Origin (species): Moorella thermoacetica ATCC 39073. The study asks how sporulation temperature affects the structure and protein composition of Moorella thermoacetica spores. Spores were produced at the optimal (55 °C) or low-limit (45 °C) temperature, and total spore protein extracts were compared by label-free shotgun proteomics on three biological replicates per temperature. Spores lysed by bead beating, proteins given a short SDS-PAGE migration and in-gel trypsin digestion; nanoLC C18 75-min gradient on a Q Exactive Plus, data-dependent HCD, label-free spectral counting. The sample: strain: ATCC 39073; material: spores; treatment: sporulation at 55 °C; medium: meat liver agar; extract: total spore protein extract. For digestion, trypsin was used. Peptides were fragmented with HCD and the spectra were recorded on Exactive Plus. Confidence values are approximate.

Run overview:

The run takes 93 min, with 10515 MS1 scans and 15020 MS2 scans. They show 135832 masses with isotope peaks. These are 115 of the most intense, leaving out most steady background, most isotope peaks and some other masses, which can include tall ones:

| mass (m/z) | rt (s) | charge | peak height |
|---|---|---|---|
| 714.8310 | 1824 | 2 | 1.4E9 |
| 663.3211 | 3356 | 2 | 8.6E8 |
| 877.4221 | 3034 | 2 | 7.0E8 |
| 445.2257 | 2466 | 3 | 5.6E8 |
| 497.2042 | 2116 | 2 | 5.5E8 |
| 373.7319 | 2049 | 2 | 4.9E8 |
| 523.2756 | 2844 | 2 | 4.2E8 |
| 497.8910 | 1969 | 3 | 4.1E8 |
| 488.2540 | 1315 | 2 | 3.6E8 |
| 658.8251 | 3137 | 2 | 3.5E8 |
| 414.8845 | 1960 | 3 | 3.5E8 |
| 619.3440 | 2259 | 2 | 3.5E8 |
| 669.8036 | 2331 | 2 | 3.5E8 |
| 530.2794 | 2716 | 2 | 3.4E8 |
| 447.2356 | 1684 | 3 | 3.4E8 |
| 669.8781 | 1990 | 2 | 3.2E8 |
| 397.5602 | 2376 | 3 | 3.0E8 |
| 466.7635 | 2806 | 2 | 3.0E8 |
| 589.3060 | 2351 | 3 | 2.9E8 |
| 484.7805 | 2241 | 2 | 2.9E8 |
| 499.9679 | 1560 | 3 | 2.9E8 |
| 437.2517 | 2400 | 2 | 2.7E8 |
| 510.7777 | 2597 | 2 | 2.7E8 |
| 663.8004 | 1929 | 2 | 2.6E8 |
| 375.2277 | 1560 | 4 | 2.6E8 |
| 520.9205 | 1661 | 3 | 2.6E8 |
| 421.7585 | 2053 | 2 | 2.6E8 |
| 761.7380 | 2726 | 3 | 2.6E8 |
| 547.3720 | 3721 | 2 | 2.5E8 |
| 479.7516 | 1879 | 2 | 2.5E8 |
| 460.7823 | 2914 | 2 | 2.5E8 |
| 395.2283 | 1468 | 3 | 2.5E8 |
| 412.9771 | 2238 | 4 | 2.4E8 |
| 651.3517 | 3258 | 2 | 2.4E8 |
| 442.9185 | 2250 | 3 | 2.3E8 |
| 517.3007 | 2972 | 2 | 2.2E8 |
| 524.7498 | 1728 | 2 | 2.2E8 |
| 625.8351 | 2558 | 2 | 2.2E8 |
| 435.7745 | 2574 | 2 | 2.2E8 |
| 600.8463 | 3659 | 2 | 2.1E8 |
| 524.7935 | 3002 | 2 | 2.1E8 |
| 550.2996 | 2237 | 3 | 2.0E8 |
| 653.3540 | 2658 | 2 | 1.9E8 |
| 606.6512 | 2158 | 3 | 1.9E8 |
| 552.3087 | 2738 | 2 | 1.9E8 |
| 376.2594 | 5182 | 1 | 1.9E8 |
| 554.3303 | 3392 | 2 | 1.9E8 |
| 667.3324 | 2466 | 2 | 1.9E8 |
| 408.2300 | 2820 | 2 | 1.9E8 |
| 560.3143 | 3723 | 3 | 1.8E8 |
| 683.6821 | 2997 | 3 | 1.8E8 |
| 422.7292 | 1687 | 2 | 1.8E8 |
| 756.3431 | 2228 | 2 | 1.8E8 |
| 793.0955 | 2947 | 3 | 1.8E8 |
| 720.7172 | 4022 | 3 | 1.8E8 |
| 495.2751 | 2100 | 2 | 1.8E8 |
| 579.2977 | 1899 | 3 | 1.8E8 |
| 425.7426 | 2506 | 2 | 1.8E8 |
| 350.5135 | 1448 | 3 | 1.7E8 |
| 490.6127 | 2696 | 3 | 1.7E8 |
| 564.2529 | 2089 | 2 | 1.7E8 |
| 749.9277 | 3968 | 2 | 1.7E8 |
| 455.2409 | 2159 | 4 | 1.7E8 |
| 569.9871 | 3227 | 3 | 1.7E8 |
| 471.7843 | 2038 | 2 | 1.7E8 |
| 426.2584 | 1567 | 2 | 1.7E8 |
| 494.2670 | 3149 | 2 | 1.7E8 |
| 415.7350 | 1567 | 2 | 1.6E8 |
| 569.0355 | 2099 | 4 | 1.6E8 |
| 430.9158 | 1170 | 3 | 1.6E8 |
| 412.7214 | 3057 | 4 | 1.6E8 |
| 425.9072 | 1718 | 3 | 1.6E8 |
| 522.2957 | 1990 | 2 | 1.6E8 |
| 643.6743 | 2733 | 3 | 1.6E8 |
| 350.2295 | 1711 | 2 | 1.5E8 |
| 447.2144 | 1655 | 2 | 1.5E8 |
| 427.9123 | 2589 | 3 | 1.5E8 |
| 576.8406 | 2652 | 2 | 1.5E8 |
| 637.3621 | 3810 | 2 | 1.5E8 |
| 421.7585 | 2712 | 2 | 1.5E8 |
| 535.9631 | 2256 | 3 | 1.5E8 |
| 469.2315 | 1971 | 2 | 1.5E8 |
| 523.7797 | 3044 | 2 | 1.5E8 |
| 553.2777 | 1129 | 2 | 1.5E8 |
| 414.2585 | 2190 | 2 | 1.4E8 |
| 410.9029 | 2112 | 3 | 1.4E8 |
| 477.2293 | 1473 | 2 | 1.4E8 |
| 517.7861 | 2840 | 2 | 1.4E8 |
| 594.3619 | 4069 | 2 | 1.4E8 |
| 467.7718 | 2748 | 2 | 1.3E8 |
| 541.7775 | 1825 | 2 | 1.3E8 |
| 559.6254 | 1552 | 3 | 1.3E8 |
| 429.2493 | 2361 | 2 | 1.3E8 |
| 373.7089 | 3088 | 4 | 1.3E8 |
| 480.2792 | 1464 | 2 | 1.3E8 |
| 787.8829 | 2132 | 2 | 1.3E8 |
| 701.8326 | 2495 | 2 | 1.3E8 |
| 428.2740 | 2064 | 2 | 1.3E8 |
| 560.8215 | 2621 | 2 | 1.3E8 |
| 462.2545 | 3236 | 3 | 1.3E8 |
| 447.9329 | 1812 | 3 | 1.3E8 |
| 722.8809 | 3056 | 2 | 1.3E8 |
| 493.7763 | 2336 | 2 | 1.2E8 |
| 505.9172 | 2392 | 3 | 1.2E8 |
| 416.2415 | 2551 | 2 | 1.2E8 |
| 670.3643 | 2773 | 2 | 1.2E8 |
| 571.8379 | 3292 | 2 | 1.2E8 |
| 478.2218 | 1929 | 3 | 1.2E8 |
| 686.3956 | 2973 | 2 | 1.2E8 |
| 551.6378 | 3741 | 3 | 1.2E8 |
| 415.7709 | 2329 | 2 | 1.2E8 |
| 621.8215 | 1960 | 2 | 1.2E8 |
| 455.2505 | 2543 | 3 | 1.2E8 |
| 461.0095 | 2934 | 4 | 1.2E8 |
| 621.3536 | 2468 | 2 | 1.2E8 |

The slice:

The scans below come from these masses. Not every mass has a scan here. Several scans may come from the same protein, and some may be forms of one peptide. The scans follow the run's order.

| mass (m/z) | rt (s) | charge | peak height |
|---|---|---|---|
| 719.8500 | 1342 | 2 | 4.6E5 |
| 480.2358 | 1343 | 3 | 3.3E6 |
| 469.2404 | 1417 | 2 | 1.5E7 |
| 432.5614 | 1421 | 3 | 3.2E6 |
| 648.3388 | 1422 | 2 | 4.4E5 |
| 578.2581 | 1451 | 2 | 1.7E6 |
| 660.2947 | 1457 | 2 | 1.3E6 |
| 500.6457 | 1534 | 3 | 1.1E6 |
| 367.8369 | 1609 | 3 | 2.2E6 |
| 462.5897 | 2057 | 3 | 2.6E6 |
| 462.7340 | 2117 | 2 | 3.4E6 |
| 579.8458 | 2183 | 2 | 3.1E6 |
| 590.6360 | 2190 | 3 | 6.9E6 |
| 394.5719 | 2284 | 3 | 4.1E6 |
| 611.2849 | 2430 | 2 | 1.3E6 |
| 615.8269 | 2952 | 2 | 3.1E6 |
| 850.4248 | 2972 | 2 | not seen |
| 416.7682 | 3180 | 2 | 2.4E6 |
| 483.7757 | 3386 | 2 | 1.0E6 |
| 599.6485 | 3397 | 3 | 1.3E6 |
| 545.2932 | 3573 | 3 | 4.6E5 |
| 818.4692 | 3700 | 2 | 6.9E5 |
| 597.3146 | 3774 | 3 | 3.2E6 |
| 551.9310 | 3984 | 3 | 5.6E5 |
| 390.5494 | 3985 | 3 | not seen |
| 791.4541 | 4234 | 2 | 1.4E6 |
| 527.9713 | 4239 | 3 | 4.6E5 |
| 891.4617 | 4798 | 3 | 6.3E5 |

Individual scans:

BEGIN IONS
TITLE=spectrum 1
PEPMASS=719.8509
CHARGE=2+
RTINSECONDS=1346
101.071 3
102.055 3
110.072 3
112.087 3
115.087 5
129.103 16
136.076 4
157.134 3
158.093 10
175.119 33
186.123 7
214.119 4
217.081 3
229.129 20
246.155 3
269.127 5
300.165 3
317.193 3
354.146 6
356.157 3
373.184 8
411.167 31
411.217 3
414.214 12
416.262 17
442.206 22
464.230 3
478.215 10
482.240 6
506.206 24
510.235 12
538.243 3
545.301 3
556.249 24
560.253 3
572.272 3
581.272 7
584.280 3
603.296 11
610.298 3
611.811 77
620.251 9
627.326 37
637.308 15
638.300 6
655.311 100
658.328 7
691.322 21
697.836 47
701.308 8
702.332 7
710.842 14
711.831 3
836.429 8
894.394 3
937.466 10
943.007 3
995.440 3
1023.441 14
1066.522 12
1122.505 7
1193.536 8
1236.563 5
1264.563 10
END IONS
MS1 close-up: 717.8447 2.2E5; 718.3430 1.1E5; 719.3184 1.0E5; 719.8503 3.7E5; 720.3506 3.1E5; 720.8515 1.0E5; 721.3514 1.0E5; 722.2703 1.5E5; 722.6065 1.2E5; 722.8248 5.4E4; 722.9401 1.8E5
First choice: TDRETYQEVAAR (99%)
Source protein: NCAIR mutase (PurE)-related protein (Moth_0579, Q2RKY0)
Peak annotations: imm(Q) at 101.071 | imm(E) at 102.055 | imm(R-NH3) at 112.087 | imm(Y) at 136.076 | y1-NH3 at 158.093 | y1 at 175.119 | b2 at 217.081 | y2-NH3 at 229.129 | y2 at 246.155 | y3-NH3 at 300.165 | y3 at 317.193 | b3-NH3 at 356.157 | b3 at 373.184 | y4 at 416.262 | y5 at 545.301 | y10-NH3^2+ at 603.296 | y10^2+ at 611.811 | precursor-H2O^2+ at 710.842 | y7 at 836.429 | b7 at 894.394 | y8 at 937.466 | a8 at 995.440 | b8 at 1023.441 | y9 at 1066.522 | b9 at 1122.505 | b10 at 1193.536 | b11 at 1264.563

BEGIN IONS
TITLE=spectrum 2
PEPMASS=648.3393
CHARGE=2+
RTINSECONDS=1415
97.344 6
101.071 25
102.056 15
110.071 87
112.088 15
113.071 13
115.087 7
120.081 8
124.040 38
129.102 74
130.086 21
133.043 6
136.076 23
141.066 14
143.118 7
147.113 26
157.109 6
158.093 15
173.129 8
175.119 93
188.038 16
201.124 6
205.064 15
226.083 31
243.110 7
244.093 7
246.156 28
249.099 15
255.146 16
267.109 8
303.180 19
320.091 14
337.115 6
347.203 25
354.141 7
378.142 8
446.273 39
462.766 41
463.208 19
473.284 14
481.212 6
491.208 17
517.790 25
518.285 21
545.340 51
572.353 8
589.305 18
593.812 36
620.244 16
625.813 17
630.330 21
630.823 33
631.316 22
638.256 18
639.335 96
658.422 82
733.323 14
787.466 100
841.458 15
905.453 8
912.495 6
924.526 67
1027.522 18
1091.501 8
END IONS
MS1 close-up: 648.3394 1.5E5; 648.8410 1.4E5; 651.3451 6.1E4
First choice: ENQHELVVTAR (99%)
Source protein: Glucuronate isomerase (Moth_0427, Q2RLD1)
Peak annotations: imm(Q) at 101.071 | a1 at 102.056 | imm(H) at 110.071 | imm(R-NH3) at 112.088 | y1-H2O at 157.109 | y1-NH3 at 158.093 | int VT-CO at 173.129 | y1 at 175.119 | int VT at 201.124 | b2-H2O at 226.083 | int NQ at 243.110 | b2 at 244.093 | y2 at 246.156 | int HE-H2O at 249.099 | int HE at 267.109 | y3 at 347.203 | b3-H2O at 354.141 | y4 at 446.273 | y8^2+ at 462.766 | y9-H2O^2+ at 517.790 | y9-NH3^2+ at 518.285 | y5 at 545.340 | b5-H2O at 620.244 | b5 at 638.256 | precursor-H2O^2+ at 639.335 | y6 at 658.422 | b6-H2O at 733.323 | y7 at 787.466 | y8 at 924.526

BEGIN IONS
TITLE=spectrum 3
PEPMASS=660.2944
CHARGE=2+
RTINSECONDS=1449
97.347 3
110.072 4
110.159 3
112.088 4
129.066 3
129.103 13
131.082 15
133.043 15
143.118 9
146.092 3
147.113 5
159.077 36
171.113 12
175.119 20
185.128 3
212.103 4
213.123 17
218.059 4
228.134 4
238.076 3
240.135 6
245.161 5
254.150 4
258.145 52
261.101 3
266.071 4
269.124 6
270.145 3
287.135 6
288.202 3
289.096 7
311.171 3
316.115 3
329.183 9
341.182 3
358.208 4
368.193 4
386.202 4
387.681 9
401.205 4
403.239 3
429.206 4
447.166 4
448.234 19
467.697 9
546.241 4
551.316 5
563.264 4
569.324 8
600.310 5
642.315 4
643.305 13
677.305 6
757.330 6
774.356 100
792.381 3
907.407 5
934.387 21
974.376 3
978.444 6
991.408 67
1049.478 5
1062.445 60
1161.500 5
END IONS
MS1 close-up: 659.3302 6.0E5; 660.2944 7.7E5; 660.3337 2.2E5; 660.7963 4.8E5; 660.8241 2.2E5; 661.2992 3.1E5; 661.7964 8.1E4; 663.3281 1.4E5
First choice: SAVAGC[+57.0215]PNDC[+57.0215]IR (99%)
Source protein: Dissimilatory sulfite reductase alpha subunit (Moth_1630, Q2RI07)
Peak annotations: imm(R-NH3) at 112.088 | int AG at 129.066 | a2 at 131.082 | imm(C(cam)) at 133.043 | int AV-CO at 143.118 | b2 at 159.077 | int AV at 171.113 | y1 at 175.119 | int PN at 212.103 | int GC[+57.0215] at 218.059 | int VAG at 228.134 | b3-H2O at 240.135 | b3 at 258.145 | y2 at 288.202 | int AGC[+57.0215] at 289.096 | b4-H2O at 311.171 | b4 at 329.183 | a5 at 358.208 | b5-H2O at 368.193 | b5 at 386.202 | y6^2+ at 387.681 | y3 at 448.234 | y7^2+ at 467.697 | y4 at 563.264 | y5 at 677.305 | b8 at 757.330 | y6 at 774.356 | y7 at 934.387 | y8-NH3 at 974.376 | y8 at 991.408 | y9 at 1062.445

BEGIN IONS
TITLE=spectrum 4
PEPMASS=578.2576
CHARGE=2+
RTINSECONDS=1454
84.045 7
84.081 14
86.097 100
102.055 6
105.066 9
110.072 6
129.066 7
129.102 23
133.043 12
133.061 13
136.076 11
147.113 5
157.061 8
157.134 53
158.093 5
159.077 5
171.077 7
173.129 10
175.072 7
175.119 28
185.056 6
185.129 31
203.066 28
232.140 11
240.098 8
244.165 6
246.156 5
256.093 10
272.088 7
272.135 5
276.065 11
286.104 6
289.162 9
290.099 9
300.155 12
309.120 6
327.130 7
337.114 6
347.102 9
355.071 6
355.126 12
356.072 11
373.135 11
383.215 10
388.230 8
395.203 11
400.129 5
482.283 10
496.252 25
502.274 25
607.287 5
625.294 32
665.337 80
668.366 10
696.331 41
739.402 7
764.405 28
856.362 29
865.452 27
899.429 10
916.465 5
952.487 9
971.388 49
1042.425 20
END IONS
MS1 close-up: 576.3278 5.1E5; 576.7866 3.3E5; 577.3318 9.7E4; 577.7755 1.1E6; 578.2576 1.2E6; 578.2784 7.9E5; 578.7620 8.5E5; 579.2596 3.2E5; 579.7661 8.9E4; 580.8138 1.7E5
First choice: LADC[+57.0215]AETYGR (99%)
Source protein: Dissimilatory sulfite reductase alpha subunit (Moth_1630, Q2RI07)
Peak annotations: imm(E-H2O) at 84.045 | imm(L/I) at 86.097 | imm(E) at 102.055 | imm(C(cam)) at 133.043 | imm(Y) at 136.076 | a2 at 157.134 | y1-NH3 at 158.093 | y1 at 175.119 | b2 at 185.129 | y2 at 232.140 | int DC[+57.0215] at 276.065 | b3 at 300.155 | int ADC[+57.0215] at 347.102 | y3 at 395.203 | y4 at 496.252 | y5-H2O at 607.287 | y5 at 625.294 | y6 at 696.331 | y7 at 856.362 | y8 at 971.388 | y9 at 1042.425
Probable second peptide in the scan: SDSTVYNVNR/2 at m/z 577.78, with b2 at 203.066 | y2 at 289.162 | b3 at 290.099 | y3 at 388.230 | y4 at 502.274 | y5 at 665.337 | y6 at 764.405 | y7 at 865.452 | y8 at 952.487

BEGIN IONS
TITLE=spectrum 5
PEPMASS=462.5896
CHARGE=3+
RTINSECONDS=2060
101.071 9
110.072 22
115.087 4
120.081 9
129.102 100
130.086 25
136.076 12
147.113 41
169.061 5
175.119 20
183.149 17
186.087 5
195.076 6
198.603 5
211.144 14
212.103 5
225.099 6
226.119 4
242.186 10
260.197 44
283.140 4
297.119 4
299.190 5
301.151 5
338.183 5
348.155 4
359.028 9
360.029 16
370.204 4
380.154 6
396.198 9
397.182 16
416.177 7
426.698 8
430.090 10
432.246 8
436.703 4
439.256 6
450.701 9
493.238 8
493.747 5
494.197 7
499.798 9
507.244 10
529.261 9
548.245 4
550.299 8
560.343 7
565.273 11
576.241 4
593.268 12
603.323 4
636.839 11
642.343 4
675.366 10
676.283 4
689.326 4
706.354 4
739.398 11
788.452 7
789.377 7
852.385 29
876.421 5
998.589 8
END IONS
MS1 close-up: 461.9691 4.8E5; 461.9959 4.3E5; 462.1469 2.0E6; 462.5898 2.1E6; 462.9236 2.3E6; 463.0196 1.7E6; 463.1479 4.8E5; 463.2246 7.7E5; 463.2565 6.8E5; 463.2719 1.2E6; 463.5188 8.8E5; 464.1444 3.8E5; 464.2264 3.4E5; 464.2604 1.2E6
First choice: IGRFEADSHILK (99%)
Source protein: Cyclophilin TM1367-like domain-containing protein (Moth_1586, Q2RI47)
Peak annotations: imm(H) at 110.072 | imm(F) at 120.081 | y1-H2O at 129.102 | y1-NH3 at 130.086 | y1 at 147.113 | y2-H2O at 242.186 | y2 at 260.197 | y5^2+ at 299.190 | int SHI at 338.183 | int FEA at 348.155 | b9^2+ at 507.244 | b5 at 603.323 | y11^2+ at 636.839 | b8 at 876.421

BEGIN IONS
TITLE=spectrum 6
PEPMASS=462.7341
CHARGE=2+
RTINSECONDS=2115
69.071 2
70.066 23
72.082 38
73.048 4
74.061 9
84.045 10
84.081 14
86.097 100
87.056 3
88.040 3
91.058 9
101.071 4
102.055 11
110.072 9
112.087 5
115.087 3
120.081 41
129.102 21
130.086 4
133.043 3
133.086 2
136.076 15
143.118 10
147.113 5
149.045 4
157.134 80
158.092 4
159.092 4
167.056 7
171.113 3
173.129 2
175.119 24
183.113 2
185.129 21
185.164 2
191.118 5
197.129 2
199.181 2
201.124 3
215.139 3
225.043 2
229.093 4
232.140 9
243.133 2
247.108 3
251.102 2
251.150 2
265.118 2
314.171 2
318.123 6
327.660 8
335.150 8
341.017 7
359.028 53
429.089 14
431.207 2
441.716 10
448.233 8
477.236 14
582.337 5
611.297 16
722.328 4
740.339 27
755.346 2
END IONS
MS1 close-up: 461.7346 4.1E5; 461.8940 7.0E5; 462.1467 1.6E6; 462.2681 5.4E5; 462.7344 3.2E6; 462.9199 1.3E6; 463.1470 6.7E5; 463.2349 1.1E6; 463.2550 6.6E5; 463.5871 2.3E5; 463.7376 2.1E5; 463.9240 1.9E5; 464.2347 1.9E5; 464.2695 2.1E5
First choice: AIEYLC[+57.0215]R (99%)
Source protein: Glucuronate isomerase (Moth_0427, Q2RLD1)
Peak annotations: imm(E-H2O) at 84.045 | imm(L/I) at 86.097 | imm(E) at 102.055 | imm(R-NH3) at 112.087 | imm(C(cam)) at 133.043 | imm(Y) at 136.076 | a2 at 157.134 | y1-NH3 at 158.092 | y1 at 175.119 | b2 at 185.129 | int IE-CO at 215.139 | int IE at 243.133 | b3 at 314.171 | y2-NH3 at 318.123 | y2 at 335.150 | y3-NH3 at 431.207 | y3 at 448.233 | b4 at 477.236 | y4 at 611.297 | y5-H2O at 722.328 | y5 at 740.339

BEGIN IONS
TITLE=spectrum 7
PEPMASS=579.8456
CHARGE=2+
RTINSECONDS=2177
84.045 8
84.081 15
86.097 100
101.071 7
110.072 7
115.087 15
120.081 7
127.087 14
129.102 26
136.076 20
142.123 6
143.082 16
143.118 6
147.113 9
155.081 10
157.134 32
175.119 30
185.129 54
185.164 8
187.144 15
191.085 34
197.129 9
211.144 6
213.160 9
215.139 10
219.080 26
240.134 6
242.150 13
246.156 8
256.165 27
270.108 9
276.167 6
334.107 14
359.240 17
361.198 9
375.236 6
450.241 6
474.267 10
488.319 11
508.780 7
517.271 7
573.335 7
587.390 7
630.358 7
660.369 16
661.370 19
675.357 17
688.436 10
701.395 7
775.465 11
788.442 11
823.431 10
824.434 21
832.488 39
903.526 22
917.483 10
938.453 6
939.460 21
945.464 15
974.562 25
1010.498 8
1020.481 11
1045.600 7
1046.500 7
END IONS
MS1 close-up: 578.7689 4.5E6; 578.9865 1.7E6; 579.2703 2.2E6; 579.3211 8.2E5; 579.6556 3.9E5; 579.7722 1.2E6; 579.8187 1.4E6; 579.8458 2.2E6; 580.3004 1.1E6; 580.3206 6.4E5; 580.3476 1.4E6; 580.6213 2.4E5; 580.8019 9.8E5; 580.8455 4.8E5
First choice: LAAAGSTVLVTR (99%)
Source protein: NCAIR mutase (PurE)-related protein (Moth_0579, Q2RKY0)
Peak annotations: imm(L/I) at 86.097 | a2 at 157.134 | y1 at 175.119 | b2 at 185.129 | b3 at 256.165 | y2 at 276.167 | y3 at 375.236 | y4 at 488.319 | y5 at 587.390 | y6 at 688.436 | y7 at 775.465 | y8 at 832.488 | y9 at 903.526 | y10 at 974.562 | y11 at 1045.600
Probable second peptide in the scan: M[+15.9949]ADYSVDIAR/2 at m/z 578.77, with b2 at 219.080 | y2 at 246.156 | b3 at 334.107 | y3 at 359.240 | y4 at 474.267 | y5 at 573.335 | y6 at 660.369 | y7 at 823.431 | y8 at 938.453

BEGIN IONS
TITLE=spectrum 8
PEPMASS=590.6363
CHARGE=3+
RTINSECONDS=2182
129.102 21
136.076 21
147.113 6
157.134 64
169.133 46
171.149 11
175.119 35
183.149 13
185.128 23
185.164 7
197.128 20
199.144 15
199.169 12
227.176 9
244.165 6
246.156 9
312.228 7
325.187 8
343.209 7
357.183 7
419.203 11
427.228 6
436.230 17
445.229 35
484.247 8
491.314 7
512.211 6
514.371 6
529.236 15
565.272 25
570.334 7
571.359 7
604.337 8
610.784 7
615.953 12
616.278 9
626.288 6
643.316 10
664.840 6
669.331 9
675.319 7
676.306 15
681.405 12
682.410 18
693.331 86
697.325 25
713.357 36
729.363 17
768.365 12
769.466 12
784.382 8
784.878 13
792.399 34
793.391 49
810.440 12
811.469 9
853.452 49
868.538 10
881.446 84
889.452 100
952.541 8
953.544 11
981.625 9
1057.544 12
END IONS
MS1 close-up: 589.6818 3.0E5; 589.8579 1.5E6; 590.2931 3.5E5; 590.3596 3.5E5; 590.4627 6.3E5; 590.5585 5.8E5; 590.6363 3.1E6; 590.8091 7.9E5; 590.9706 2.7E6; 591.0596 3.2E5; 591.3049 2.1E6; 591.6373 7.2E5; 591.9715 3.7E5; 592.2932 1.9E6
First choice: unidentified

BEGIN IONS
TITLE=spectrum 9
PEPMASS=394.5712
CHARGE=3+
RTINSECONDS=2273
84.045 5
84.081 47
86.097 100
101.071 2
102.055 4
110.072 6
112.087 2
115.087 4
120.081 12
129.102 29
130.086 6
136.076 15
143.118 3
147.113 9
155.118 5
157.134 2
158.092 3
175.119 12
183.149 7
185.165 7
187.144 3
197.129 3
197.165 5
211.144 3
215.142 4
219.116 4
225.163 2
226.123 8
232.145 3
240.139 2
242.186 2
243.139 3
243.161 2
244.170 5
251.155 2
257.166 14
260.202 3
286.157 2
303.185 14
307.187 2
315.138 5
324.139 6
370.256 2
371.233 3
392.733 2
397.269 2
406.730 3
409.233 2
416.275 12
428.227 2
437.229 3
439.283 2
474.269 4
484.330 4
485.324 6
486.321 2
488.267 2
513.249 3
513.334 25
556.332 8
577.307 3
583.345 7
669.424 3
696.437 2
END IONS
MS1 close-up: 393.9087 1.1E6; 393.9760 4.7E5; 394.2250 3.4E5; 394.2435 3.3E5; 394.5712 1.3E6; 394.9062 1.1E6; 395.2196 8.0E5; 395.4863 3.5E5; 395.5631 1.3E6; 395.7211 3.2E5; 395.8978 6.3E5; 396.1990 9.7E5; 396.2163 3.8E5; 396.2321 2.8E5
First choice: KIQDALPLAGR (95%)
Source protein: Cyclophilin TM1367-like domain-containing protein (Moth_1586, Q2RI47)
Peak annotations: imm(Q-NH3) at 84.045 | imm(K-NH3) at 84.081 | imm(L/I) at 86.097 | imm(Q) at 101.071 | imm(R-NH3) at 112.087 | y1-NH3 at 158.092 | y1 at 175.119 | b2-NH3 at 225.163 | y2 at 232.145 | b2 at 242.186 | b4^2+ at 243.139 | y5^2+ at 257.166 | y8^2+ at 406.730

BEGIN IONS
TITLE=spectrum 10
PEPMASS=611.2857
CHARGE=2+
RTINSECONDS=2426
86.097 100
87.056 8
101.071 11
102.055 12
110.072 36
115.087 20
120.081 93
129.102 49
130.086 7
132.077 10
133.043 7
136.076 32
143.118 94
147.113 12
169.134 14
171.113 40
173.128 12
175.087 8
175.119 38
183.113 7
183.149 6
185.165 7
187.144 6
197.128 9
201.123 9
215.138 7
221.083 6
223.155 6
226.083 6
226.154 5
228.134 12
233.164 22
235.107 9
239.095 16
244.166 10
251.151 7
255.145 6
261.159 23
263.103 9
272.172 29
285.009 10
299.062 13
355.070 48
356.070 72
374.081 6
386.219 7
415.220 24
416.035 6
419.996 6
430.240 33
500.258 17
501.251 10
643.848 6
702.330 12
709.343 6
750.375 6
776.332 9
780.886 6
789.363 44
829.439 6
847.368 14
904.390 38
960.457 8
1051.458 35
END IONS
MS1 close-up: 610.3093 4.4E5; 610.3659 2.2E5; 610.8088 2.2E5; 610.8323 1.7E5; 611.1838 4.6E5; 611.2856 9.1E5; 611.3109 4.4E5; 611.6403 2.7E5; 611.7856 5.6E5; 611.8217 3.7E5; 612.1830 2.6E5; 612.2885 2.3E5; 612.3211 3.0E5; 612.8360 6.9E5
First choice: no confident match

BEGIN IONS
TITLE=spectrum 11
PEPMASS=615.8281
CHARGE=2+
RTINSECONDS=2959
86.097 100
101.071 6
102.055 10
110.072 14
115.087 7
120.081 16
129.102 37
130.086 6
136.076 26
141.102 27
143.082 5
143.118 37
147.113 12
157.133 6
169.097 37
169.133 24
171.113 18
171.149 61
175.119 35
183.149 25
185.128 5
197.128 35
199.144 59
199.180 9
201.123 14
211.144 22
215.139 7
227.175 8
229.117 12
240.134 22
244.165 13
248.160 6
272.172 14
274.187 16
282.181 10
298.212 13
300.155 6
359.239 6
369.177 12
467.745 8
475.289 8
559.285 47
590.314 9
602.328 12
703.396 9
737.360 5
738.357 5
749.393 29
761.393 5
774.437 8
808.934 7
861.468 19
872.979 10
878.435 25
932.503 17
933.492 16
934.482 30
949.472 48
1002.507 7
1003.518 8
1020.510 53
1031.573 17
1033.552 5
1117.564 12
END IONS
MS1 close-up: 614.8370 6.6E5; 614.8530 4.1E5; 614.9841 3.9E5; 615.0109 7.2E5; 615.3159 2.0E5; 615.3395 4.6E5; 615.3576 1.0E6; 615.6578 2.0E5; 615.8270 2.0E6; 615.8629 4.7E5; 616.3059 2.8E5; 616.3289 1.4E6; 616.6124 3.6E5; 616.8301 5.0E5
First choice: LPAAEFNELAR (99%)
Source protein: NCAIR mutase (PurE)-related protein (Moth_0579, Q2RKY0)
Peak annotations: imm(L/I) at 86.097 | imm(E) at 102.055 | imm(F) at 120.081 | y1 at 175.119 | a2 at 183.149 | b2 at 211.144 | int PAA at 240.134 | b3 at 282.181 | y3 at 359.239 | int PAAE at 369.177 | y10^2+ at 559.285 | y5 at 602.328 | y6 at 749.393 | y7 at 878.435 | y8 at 949.472 | y9-H2O at 1002.507 | y9-H2O 13C at 1003.518 | y9 at 1020.510 | y10 at 1117.564

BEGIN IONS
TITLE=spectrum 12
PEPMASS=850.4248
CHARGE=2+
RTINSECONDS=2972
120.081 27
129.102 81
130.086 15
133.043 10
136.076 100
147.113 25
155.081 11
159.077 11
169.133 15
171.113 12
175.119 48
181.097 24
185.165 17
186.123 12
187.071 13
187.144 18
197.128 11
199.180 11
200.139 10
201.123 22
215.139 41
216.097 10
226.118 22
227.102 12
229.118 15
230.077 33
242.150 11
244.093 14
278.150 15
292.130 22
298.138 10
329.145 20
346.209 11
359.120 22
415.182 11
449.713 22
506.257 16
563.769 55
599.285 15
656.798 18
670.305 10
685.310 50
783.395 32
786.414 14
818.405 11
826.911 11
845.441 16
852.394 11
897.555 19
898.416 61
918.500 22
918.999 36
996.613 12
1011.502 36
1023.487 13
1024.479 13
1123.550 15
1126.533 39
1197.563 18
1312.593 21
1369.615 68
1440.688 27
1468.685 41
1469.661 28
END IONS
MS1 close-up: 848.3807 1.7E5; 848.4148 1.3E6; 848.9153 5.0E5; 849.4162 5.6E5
First choice: unidentified

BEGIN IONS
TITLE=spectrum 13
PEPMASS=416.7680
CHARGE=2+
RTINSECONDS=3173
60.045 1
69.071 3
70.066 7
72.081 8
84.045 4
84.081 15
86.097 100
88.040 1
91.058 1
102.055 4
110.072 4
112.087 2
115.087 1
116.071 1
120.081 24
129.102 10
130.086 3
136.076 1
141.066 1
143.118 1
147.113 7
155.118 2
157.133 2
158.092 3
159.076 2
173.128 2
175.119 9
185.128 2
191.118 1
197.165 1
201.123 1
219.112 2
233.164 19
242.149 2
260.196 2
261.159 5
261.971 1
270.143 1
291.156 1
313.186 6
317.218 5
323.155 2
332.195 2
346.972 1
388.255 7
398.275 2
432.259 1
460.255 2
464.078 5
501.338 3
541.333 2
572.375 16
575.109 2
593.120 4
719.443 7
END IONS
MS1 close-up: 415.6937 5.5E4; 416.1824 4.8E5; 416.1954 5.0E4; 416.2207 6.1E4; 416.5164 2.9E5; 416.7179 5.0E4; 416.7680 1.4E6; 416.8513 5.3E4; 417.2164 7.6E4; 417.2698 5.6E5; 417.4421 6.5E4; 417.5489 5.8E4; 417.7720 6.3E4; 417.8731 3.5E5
First choice: IFAIAGIK (99%)
Source protein: Glucuronate isomerase (Moth_0427, Q2RLD1)
Peak annotations: imm(K-NH3) at 84.081 | imm(L/I) at 86.097 | imm(F) at 120.081 | y1-H2O at 129.102 | y1-NH3 at 130.086 | y1 at 147.113 | int AI-CO at 157.133 | int AI at 185.128 | int FA-CO at 191.118 | int FA at 219.112 | a2 at 233.164 | int IAG at 242.149 | y2 at 260.196 | b2 at 261.159 | int AIAG at 313.186 | y3 at 317.218 | b3 at 332.195 | y4 at 388.255 | y5 at 501.338 | y6 at 572.375 | y7 at 719.443

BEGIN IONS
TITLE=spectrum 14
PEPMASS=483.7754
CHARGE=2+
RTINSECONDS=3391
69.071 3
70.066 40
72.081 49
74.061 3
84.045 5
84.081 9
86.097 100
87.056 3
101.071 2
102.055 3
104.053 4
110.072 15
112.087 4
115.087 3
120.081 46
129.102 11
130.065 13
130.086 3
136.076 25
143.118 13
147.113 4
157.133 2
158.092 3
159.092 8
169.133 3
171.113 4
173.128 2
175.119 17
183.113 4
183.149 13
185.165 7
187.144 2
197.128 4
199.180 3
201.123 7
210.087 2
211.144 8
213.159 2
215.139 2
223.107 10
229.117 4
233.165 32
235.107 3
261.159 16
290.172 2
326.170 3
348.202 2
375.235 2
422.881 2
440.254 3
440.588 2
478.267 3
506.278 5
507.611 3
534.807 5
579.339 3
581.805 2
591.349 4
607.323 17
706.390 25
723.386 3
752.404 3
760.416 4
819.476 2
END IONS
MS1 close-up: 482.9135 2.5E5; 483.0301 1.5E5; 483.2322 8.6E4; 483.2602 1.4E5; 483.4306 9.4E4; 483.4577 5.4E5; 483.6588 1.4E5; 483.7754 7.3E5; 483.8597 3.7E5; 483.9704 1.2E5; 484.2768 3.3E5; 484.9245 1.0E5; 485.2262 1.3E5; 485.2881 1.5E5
First choice: FLVTMLSR (99%)
Source protein: Glucuronate isomerase (Moth_0427, Q2RLD1)
Peak annotations: imm(V) at 72.081 | imm(T) at 74.061 | imm(L/I) at 86.097 | imm(M) at 104.053 | imm(R-NH3) at 112.087 | imm(F) at 120.081 | y1-NH3 at 158.092 | int VT-CO at 173.128 | y1 at 175.119 | int VT-H2O at 183.113 | int LV-CO at 185.165 | int VT at 201.123 | int LV at 213.159 | a2 at 233.165 | b2 at 261.159 | y3 at 375.235 | y4 at 506.278 | y5 at 607.323 | y6 at 706.390 | y7 at 819.476

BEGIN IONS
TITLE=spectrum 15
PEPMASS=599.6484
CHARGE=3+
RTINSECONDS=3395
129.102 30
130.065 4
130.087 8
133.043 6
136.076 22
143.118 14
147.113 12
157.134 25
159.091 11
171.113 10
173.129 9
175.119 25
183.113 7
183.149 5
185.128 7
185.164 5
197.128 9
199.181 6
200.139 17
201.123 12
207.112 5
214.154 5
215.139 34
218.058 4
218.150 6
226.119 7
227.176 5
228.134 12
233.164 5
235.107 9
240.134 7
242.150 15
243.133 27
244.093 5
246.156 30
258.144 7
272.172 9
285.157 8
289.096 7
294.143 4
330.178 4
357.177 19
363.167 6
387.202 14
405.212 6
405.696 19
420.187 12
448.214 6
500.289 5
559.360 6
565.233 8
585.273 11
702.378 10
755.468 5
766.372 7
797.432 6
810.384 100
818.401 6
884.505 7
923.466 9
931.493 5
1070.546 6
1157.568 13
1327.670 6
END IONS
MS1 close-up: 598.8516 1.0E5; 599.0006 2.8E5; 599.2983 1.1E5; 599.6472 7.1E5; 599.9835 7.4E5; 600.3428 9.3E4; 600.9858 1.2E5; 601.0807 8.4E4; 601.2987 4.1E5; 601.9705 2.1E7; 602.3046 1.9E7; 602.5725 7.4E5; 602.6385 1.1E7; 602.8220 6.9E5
First choice: LENLGLSFIPQHSDAR (99%)
Source protein: Glucuronate isomerase (Moth_0427, Q2RLD1)
Peak annotations: int LG-CO at 143.118 | int LG at 171.113 | int LS-CO at 173.129 | y1 at 175.119 | int LS-H2O at 183.113 | int NL-CO at 200.139 | int LS at 201.123 | int SF-CO at 207.112 | a2 at 215.139 | int PQ at 226.119 | int NL at 228.134 | int SF at 235.107 | int GLS-H2O at 240.134 | b2 at 243.133 | int EN at 244.093 | y2 at 246.156 | int GLS at 258.144 | int NLG at 285.157 | b3 at 357.177 | int GLSF at 405.212 | y7^2+ at 405.696 | y4 at 448.214 | int PQHSD at 565.233 | y5 at 585.273 | y7 at 810.384 | y8 at 923.466 | y9 at 1070.546 | y10 at 1157.568 | y12 at 1327.670

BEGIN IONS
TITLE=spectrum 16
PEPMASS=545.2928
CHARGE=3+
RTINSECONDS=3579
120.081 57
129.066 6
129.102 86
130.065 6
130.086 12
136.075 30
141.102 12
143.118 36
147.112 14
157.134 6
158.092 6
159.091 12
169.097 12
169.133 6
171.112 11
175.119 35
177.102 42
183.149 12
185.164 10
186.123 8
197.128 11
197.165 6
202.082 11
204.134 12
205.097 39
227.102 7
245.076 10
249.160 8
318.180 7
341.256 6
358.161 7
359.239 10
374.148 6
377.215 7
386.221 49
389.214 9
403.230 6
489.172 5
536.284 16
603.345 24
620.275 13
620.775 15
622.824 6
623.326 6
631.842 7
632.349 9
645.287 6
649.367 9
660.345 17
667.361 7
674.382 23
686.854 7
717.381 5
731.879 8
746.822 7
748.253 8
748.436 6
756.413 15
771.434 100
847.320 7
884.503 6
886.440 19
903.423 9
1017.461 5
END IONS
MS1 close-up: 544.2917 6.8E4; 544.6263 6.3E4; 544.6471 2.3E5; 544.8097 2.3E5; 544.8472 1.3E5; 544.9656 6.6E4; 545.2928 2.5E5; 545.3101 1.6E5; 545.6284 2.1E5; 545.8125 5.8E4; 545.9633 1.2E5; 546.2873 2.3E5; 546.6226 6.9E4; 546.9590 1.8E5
First choice: ALRN[+0.9840]GFPEVIFGQGK (90%)
Source protein: NCAIR mutase (PurE)-related protein (Moth_0579, Q2RKY0)
Peak annotations: imm(F) at 120.081 | y1-H2O at 129.102 | y1-NH3 at 130.086 | y1 at 147.112 | a2 at 157.134 | y2-H2O at 186.123 | y2 at 204.134 | y4 at 389.214 | y5 at 536.284 | a6 at 632.349 | y6 at 649.367 | b6 at 660.345 | y7 at 748.436 | b8 at 886.440

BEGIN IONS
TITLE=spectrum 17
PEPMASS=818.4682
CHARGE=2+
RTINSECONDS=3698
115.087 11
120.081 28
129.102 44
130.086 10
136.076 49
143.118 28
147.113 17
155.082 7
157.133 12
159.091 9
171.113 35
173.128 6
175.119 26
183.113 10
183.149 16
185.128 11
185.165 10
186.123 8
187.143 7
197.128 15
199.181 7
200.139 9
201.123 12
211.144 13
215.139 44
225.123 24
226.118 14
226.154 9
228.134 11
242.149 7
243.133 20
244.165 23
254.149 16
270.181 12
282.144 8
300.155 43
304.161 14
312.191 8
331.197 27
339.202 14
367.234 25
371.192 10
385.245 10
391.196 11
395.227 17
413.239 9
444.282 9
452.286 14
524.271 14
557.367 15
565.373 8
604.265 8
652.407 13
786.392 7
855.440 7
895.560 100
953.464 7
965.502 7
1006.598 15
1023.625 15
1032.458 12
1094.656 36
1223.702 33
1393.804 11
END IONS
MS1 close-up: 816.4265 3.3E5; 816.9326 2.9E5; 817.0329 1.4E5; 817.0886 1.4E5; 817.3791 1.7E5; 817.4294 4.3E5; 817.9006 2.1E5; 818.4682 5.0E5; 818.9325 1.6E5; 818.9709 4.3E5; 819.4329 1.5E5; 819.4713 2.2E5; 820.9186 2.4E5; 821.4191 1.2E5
First choice: ELGLEAQPQILLSPK (99%)
Source protein: Dissimilatory sulfite reductase alpha subunit (Moth_1630, Q2RI07)
Peak annotations: y1-H2O at 129.102 | y1-NH3 at 130.086 | int LG-CO at 143.118 | y1 at 147.113 | int LG at 171.113 | int LS-CO at 173.128 | int LS-H2O at 183.113 | int LS at 201.123 | a2 at 215.139 | b2-H2O at 225.123 | int QP at 226.118 | y2-H2O at 226.154 | int QI at 242.149 | b2 at 243.133 | y2 at 244.165 | b3-H2O at 282.144 | b3 at 300.155 | y3 at 331.197 | int PQI at 339.202 | int GLEA at 371.192 | a4 at 385.245 | b4-H2O at 395.227 | b4 at 413.239 | y4 at 444.282 | int PQIL at 452.286 | b5-H2O at 524.271 | y5 at 557.367 | int PQILL at 565.373 | int PQILLS at 652.407 | y8 at 895.560 | y9-NH3 at 1006.598 | y9 at 1023.625 | y10 at 1094.656 | y11 at 1223.702 | y13 at 1393.804

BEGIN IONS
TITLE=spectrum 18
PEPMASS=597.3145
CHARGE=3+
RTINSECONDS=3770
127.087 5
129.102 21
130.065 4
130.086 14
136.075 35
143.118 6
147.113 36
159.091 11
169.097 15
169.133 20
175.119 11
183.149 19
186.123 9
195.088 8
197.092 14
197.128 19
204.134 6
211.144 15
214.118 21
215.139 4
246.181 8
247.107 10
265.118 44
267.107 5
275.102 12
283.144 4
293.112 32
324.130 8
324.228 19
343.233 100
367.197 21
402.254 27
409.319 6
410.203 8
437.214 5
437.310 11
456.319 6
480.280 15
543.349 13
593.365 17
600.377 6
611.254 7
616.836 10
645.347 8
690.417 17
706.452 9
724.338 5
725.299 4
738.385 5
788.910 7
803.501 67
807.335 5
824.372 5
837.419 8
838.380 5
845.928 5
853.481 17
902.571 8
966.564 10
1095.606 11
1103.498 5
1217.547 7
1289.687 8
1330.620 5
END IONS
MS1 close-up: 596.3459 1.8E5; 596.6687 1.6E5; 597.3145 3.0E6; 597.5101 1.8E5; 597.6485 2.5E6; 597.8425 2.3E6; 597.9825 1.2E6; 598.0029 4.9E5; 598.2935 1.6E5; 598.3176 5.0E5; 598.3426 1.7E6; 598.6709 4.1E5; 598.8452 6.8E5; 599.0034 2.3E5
First choice: VNTWGHEIYFSIPVK (99%)
Source protein: Cyclophilin TM1367-like domain-containing protein (Moth_1586, Q2RI47)
Peak annotations: y1-H2O at 129.102 | y1-NH3 at 130.086 | imm(Y) at 136.075 | y1 at 147.113 | imm(W) at 159.091 | int PV-CO at 169.133 | int IP-CO at 183.149 | a2 at 186.123 | int GH at 195.088 | b2-NH3 at 197.092 | int PV at 197.128 | int IP at 211.144 | b2 at 214.118 | y2 at 246.181 | int HE at 267.107 | int GHE at 324.130 | y3 at 343.233 | int GHEI at 437.214 | y4 at 456.319 | y5 at 543.349 | y10^2+ at 616.836 | y11^2+ at 645.347 | y6 at 690.417 | y12^2+ at 738.385 | y13^2+ at 788.910 | b7-NH3 at 807.335 | b7 at 824.372 | y14-NH3^2+ at 837.419 | y14^2+ at 845.928 | y7 at 853.481 | y8 at 966.564 | y9 at 1095.606 | y11 at 1289.687
Probable second peptide in the scan: EYVPLLIYGK/2 at m/z 597.84, with y2 at 204.134 | b2 at 293.112 | y3 at 367.197 | y4 at 480.280 | y5 at 593.365 | y6 at 706.452 | y7 at 803.501 | y8 at 902.571

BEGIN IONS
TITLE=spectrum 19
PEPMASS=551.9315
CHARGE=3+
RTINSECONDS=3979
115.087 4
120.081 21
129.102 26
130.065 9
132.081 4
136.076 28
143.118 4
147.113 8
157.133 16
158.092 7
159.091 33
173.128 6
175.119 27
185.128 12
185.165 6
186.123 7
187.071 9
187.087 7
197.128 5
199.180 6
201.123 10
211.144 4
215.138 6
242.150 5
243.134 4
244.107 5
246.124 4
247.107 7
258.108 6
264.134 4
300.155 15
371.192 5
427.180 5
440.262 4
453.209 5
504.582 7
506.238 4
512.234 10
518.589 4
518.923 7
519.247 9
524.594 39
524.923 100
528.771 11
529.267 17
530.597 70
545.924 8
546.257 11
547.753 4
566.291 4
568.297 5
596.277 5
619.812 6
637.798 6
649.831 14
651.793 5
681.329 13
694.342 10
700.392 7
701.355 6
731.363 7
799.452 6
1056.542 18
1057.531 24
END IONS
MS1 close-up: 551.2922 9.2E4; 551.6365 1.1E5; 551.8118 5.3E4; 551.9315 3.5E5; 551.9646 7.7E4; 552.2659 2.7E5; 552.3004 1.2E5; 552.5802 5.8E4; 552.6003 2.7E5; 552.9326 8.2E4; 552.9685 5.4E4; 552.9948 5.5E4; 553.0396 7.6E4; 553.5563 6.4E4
First choice: no peptide assigned

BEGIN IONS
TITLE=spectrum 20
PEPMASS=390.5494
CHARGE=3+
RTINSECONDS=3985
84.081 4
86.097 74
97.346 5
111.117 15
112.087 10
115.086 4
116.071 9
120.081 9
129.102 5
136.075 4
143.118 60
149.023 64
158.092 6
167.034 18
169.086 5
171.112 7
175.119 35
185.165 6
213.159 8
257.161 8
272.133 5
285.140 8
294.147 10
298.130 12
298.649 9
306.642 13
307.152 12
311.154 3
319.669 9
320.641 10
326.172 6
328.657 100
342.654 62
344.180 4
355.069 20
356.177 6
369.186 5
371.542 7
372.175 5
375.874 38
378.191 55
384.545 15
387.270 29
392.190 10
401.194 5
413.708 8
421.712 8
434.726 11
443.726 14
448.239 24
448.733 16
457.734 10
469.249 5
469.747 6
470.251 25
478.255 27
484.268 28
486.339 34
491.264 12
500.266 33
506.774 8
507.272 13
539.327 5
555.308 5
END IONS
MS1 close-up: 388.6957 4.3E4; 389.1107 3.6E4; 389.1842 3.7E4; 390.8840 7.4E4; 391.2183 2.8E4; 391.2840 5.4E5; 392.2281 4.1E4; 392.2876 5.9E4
First choice: unknown

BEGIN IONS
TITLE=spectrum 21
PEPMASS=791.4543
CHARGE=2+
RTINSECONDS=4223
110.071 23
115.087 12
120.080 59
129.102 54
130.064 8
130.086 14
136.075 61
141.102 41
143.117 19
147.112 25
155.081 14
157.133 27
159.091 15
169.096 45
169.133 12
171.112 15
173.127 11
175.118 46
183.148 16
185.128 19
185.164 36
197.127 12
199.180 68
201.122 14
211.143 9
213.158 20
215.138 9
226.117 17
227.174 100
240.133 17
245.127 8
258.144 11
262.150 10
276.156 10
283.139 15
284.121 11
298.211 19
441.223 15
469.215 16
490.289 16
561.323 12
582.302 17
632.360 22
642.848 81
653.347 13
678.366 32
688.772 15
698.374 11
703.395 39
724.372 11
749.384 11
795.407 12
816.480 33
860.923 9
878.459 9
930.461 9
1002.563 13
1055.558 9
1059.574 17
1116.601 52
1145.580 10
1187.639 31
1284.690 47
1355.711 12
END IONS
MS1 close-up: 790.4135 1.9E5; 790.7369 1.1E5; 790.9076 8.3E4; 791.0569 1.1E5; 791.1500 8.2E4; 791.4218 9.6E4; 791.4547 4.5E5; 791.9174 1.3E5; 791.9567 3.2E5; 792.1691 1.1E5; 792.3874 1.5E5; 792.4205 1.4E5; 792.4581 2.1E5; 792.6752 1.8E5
First choice: ILAPAGGWLAAATLEK (99%)
Source protein: Dissimilatory sulfite reductase alpha subunit (Moth_1630, Q2RI07)
Peak annotations: y1-H2O at 129.102 | y1-NH3 at 130.086 | int AP-CO at 141.102 | y1 at 147.112 | int LA-CO at 157.133 | imm(W) at 159.091 | int AP at 169.096 | int LA at 185.128 | int TL-H2O at 197.127 | a2 at 199.180 | int TL at 215.138 | int PAG at 226.117 | b2 at 227.174 | int APA at 240.133 | y2-H2O at 258.144 | y2 at 276.156 | int PAGG at 283.139 | b3 at 298.211 | int PAGGW at 469.215 | y4 at 490.289 | y5 at 561.323 | int PAGGWL at 582.302 | y6 at 632.360 | y13^2+ at 642.848 | y14^2+ at 678.366 | y7 at 703.395 | y8 at 816.480 | y9 at 1002.563 | y10 at 1059.574 | y11 at 1116.601 | y12 at 1187.639 | y13 at 1284.690

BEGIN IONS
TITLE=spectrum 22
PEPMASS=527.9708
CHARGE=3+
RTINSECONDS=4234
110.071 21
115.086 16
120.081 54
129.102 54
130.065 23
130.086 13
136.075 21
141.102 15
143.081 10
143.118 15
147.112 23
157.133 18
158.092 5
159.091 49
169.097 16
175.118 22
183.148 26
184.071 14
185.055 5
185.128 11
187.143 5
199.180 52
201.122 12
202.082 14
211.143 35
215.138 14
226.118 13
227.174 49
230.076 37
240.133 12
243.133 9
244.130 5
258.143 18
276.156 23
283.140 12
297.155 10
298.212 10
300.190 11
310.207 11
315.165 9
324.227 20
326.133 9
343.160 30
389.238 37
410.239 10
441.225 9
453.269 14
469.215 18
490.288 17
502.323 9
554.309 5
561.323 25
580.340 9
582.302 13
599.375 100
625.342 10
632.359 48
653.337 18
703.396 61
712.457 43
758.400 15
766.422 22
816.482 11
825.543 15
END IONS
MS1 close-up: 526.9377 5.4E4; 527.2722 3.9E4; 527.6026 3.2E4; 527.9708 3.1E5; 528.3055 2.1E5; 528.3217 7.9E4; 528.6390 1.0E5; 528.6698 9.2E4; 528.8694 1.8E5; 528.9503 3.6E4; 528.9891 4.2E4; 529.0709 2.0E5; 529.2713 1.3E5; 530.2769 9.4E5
The same neutral mass as scan 21, in a different charge state and at about the same time. The peaks in common include that scan's b3, y1, y2, y4, y5, y6, y7 and y8.
First choice: ILAPAGGWLAAATLEK (99%)
Source protein: Dissimilatory sulfite reductase alpha subunit (Moth_1630, Q2RI07)
Peak annotations: y1-H2O at 129.102 | y1-NH3 at 130.086 | y1 at 147.112 | imm(W) at 159.091 | a2 at 199.180 | int PAG at 226.118 | b2 at 227.174 | int APA at 240.133 | int AAT at 244.130 | y2-H2O at 258.143 | y2 at 276.156 | int PAGG at 283.140 | int APAG at 297.155 | b3 at 298.212 | int AAAT at 315.165 | y3 at 389.238 | int PAGGW at 469.215 | y4 at 490.288 | y5 at 561.323 | b7 at 580.340 | int PAGGWL at 582.302 | y6 at 632.359 | y7 at 703.396 | b8 at 766.422 | y8 at 816.482

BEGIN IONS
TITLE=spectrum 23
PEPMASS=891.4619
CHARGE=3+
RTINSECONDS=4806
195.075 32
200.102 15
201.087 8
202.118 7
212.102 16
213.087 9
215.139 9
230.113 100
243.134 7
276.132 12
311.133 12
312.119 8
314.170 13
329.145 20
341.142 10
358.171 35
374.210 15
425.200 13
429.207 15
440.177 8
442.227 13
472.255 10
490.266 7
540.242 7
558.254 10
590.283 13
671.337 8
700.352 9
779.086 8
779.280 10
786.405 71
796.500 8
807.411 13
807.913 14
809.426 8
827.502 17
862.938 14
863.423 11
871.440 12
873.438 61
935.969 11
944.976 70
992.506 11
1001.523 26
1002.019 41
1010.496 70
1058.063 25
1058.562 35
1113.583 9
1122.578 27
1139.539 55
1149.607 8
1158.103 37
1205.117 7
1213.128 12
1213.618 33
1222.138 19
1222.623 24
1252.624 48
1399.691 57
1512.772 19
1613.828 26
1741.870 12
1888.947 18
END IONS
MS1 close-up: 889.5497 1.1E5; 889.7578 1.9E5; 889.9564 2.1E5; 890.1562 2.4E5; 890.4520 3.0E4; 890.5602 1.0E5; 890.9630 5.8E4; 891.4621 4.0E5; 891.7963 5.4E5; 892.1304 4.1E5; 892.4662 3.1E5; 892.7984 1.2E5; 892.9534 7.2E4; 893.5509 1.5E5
First choice: TQQAELIFQTLFLEHSPVSEAQR (99%)
Source protein: Glucuronate isomerase (Moth_0427, Q2RLD1)
Peak annotations: int QA at 200.102 | int AE at 201.087 | a2 at 202.118 | b2-H2O at 212.102 | b2-NH3 at 213.087 | int TL at 215.139 | b2 at 230.113 | int EL at 243.134 | int FQ at 276.132 | int QAE-H2O at 311.133 | int AEL at 314.170 | int QAE at 329.145 | b3-NH3 at 341.142 | b3 at 358.171 | y3 at 374.210 | b4 at 429.207 | int QAEL at 442.227 | int IFQT at 490.266 | b5-H2O at 540.242 | b5 at 558.254 | y5 at 590.283 | b6 at 671.337 | y12^2+ at 700.352 | y7 at 786.405 | y14^2+ at 807.411 | y14^2+ 13C at 807.913 | y15-NH3^2+ at 862.938 | y15^2+ at 871.440 | y8 at 873.438 | y16-H2O^2+ at 935.969 | y16^2+ at 944.976 | b17^2+ at 992.506 | y17^2+ at 1001.523 | y17^2+ 13C at 1002.019 | y9 at 1010.496 | y18^2+ at 1058.063 | y18^2+ 13C at 1058.562 | y19-H2O^2+ at 1113.583 | y19^2+ at 1122.578 | y10 at 1139.539 | y20^2+ at 1158.103 | y21-H2O^2+ at 1213.128 | y21-NH3^2+ at 1213.618 | y21^2+ at 1222.138 | y11 at 1252.624 | y12 at 1399.691 | y13 at 1512.772 | y14 at 1613.828 | y15 at 1741.870 | y16 at 1888.947

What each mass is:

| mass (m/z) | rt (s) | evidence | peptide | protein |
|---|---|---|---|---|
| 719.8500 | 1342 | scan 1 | TDRETYQEVAAR | NCAIR mutase (PurE)-related protein (Q2RKY0) |
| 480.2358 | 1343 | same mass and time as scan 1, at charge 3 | TDRETYQEVAAR | NCAIR mutase (PurE)-related protein (Q2RKY0) |
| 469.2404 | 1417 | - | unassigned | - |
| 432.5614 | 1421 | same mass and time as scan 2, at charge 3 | ENQHELVVTAR | Glucuronate isomerase (Q2RLD1) |
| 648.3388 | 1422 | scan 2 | ENQHELVVTAR | Glucuronate isomerase (Q2RLD1) |
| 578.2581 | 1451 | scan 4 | LADC[+57.0215]AETYGR | Dissimilatory sulfite reductase alpha subunit (Q2RI07) |
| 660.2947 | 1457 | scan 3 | SAVAGC[+57.0215]PNDC[+57.0215]IR | Dissimilatory sulfite reductase alpha subunit (Q2RI07) |
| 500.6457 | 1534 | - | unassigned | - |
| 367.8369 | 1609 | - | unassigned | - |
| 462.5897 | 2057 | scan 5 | IGRFEADSHILK | Cyclophilin TM1367-like domain-containing protein (Q2RI47) |
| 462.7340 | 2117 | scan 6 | AIEYLC[+57.0215]R | Glucuronate isomerase (Q2RLD1) |
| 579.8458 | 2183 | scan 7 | LAAAGSTVLVTR | NCAIR mutase (PurE)-related protein (Q2RKY0) |
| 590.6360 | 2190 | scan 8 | unassigned | - |
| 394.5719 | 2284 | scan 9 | KIQDALPLAGR | Cyclophilin TM1367-like domain-containing protein (Q2RI47) |
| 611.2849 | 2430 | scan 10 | unassigned | - |
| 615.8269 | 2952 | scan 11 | LPAAEFNELAR | NCAIR mutase (PurE)-related protein (Q2RKY0) |
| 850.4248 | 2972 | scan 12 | unassigned | - |
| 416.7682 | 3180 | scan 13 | IFAIAGIK | Glucuronate isomerase (Q2RLD1) |
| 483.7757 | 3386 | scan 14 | FLVTMLSR | Glucuronate isomerase (Q2RLD1) |
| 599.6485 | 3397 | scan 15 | LENLGLSFIPQHSDAR | Glucuronate isomerase (Q2RLD1) |
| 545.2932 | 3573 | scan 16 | ALRN[+0.9840]GFPEVIFGQGK | NCAIR mutase (PurE)-related protein (Q2RKY0) |
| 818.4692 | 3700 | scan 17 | ELGLEAQPQILLSPK | Dissimilatory sulfite reductase alpha subunit (Q2RI07) |
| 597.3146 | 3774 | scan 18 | VNTWGHEIYFSIPVK | Cyclophilin TM1367-like domain-containing protein (Q2RI47) |
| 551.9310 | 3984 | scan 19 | unassigned | - |
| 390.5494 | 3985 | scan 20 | unassigned | - |
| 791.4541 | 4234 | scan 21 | ILAPAGGWLAAATLEK | Dissimilatory sulfite reductase alpha subunit (Q2RI07) |
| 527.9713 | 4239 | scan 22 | ILAPAGGWLAAATLEK | Dissimilatory sulfite reductase alpha subunit (Q2RI07) |
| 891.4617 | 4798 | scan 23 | TQQAELIFQTLFLEHSPVSEAQR | Glucuronate isomerase (Q2RLD1) |

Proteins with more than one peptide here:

- Scans 1, 7, 11 and 16: 4 peptides of NCAIR mutase (PurE)-related protein (Moth_0579, Q2RKY0). These scans cover residues 45-59 and 71-105 of its 256 residues.
- Scans 2, 6, 13, 14, 15 and 23: 6 peptides of Glucuronate isomerase (Moth_0427, Q2RLD1). These scans cover residues 72-94, 131-138, 283-289, 296-314 and 342-357 of its 416 residues.
- Scans 3, 4, 17, 21 and 22: 4 peptides of Dissimilatory sulfite reductase alpha subunit (Moth_1630, Q2RI07). These scans cover residues 47-72, 158-169 and 322-336 of its 340 residues.
- Scans 5, 9 and 18: 3 peptides of Cyclophilin TM1367-like domain-containing protein (Moth_1586, Q2RI47). These scans cover residues 25-50 and 99-110 of its 123 residues.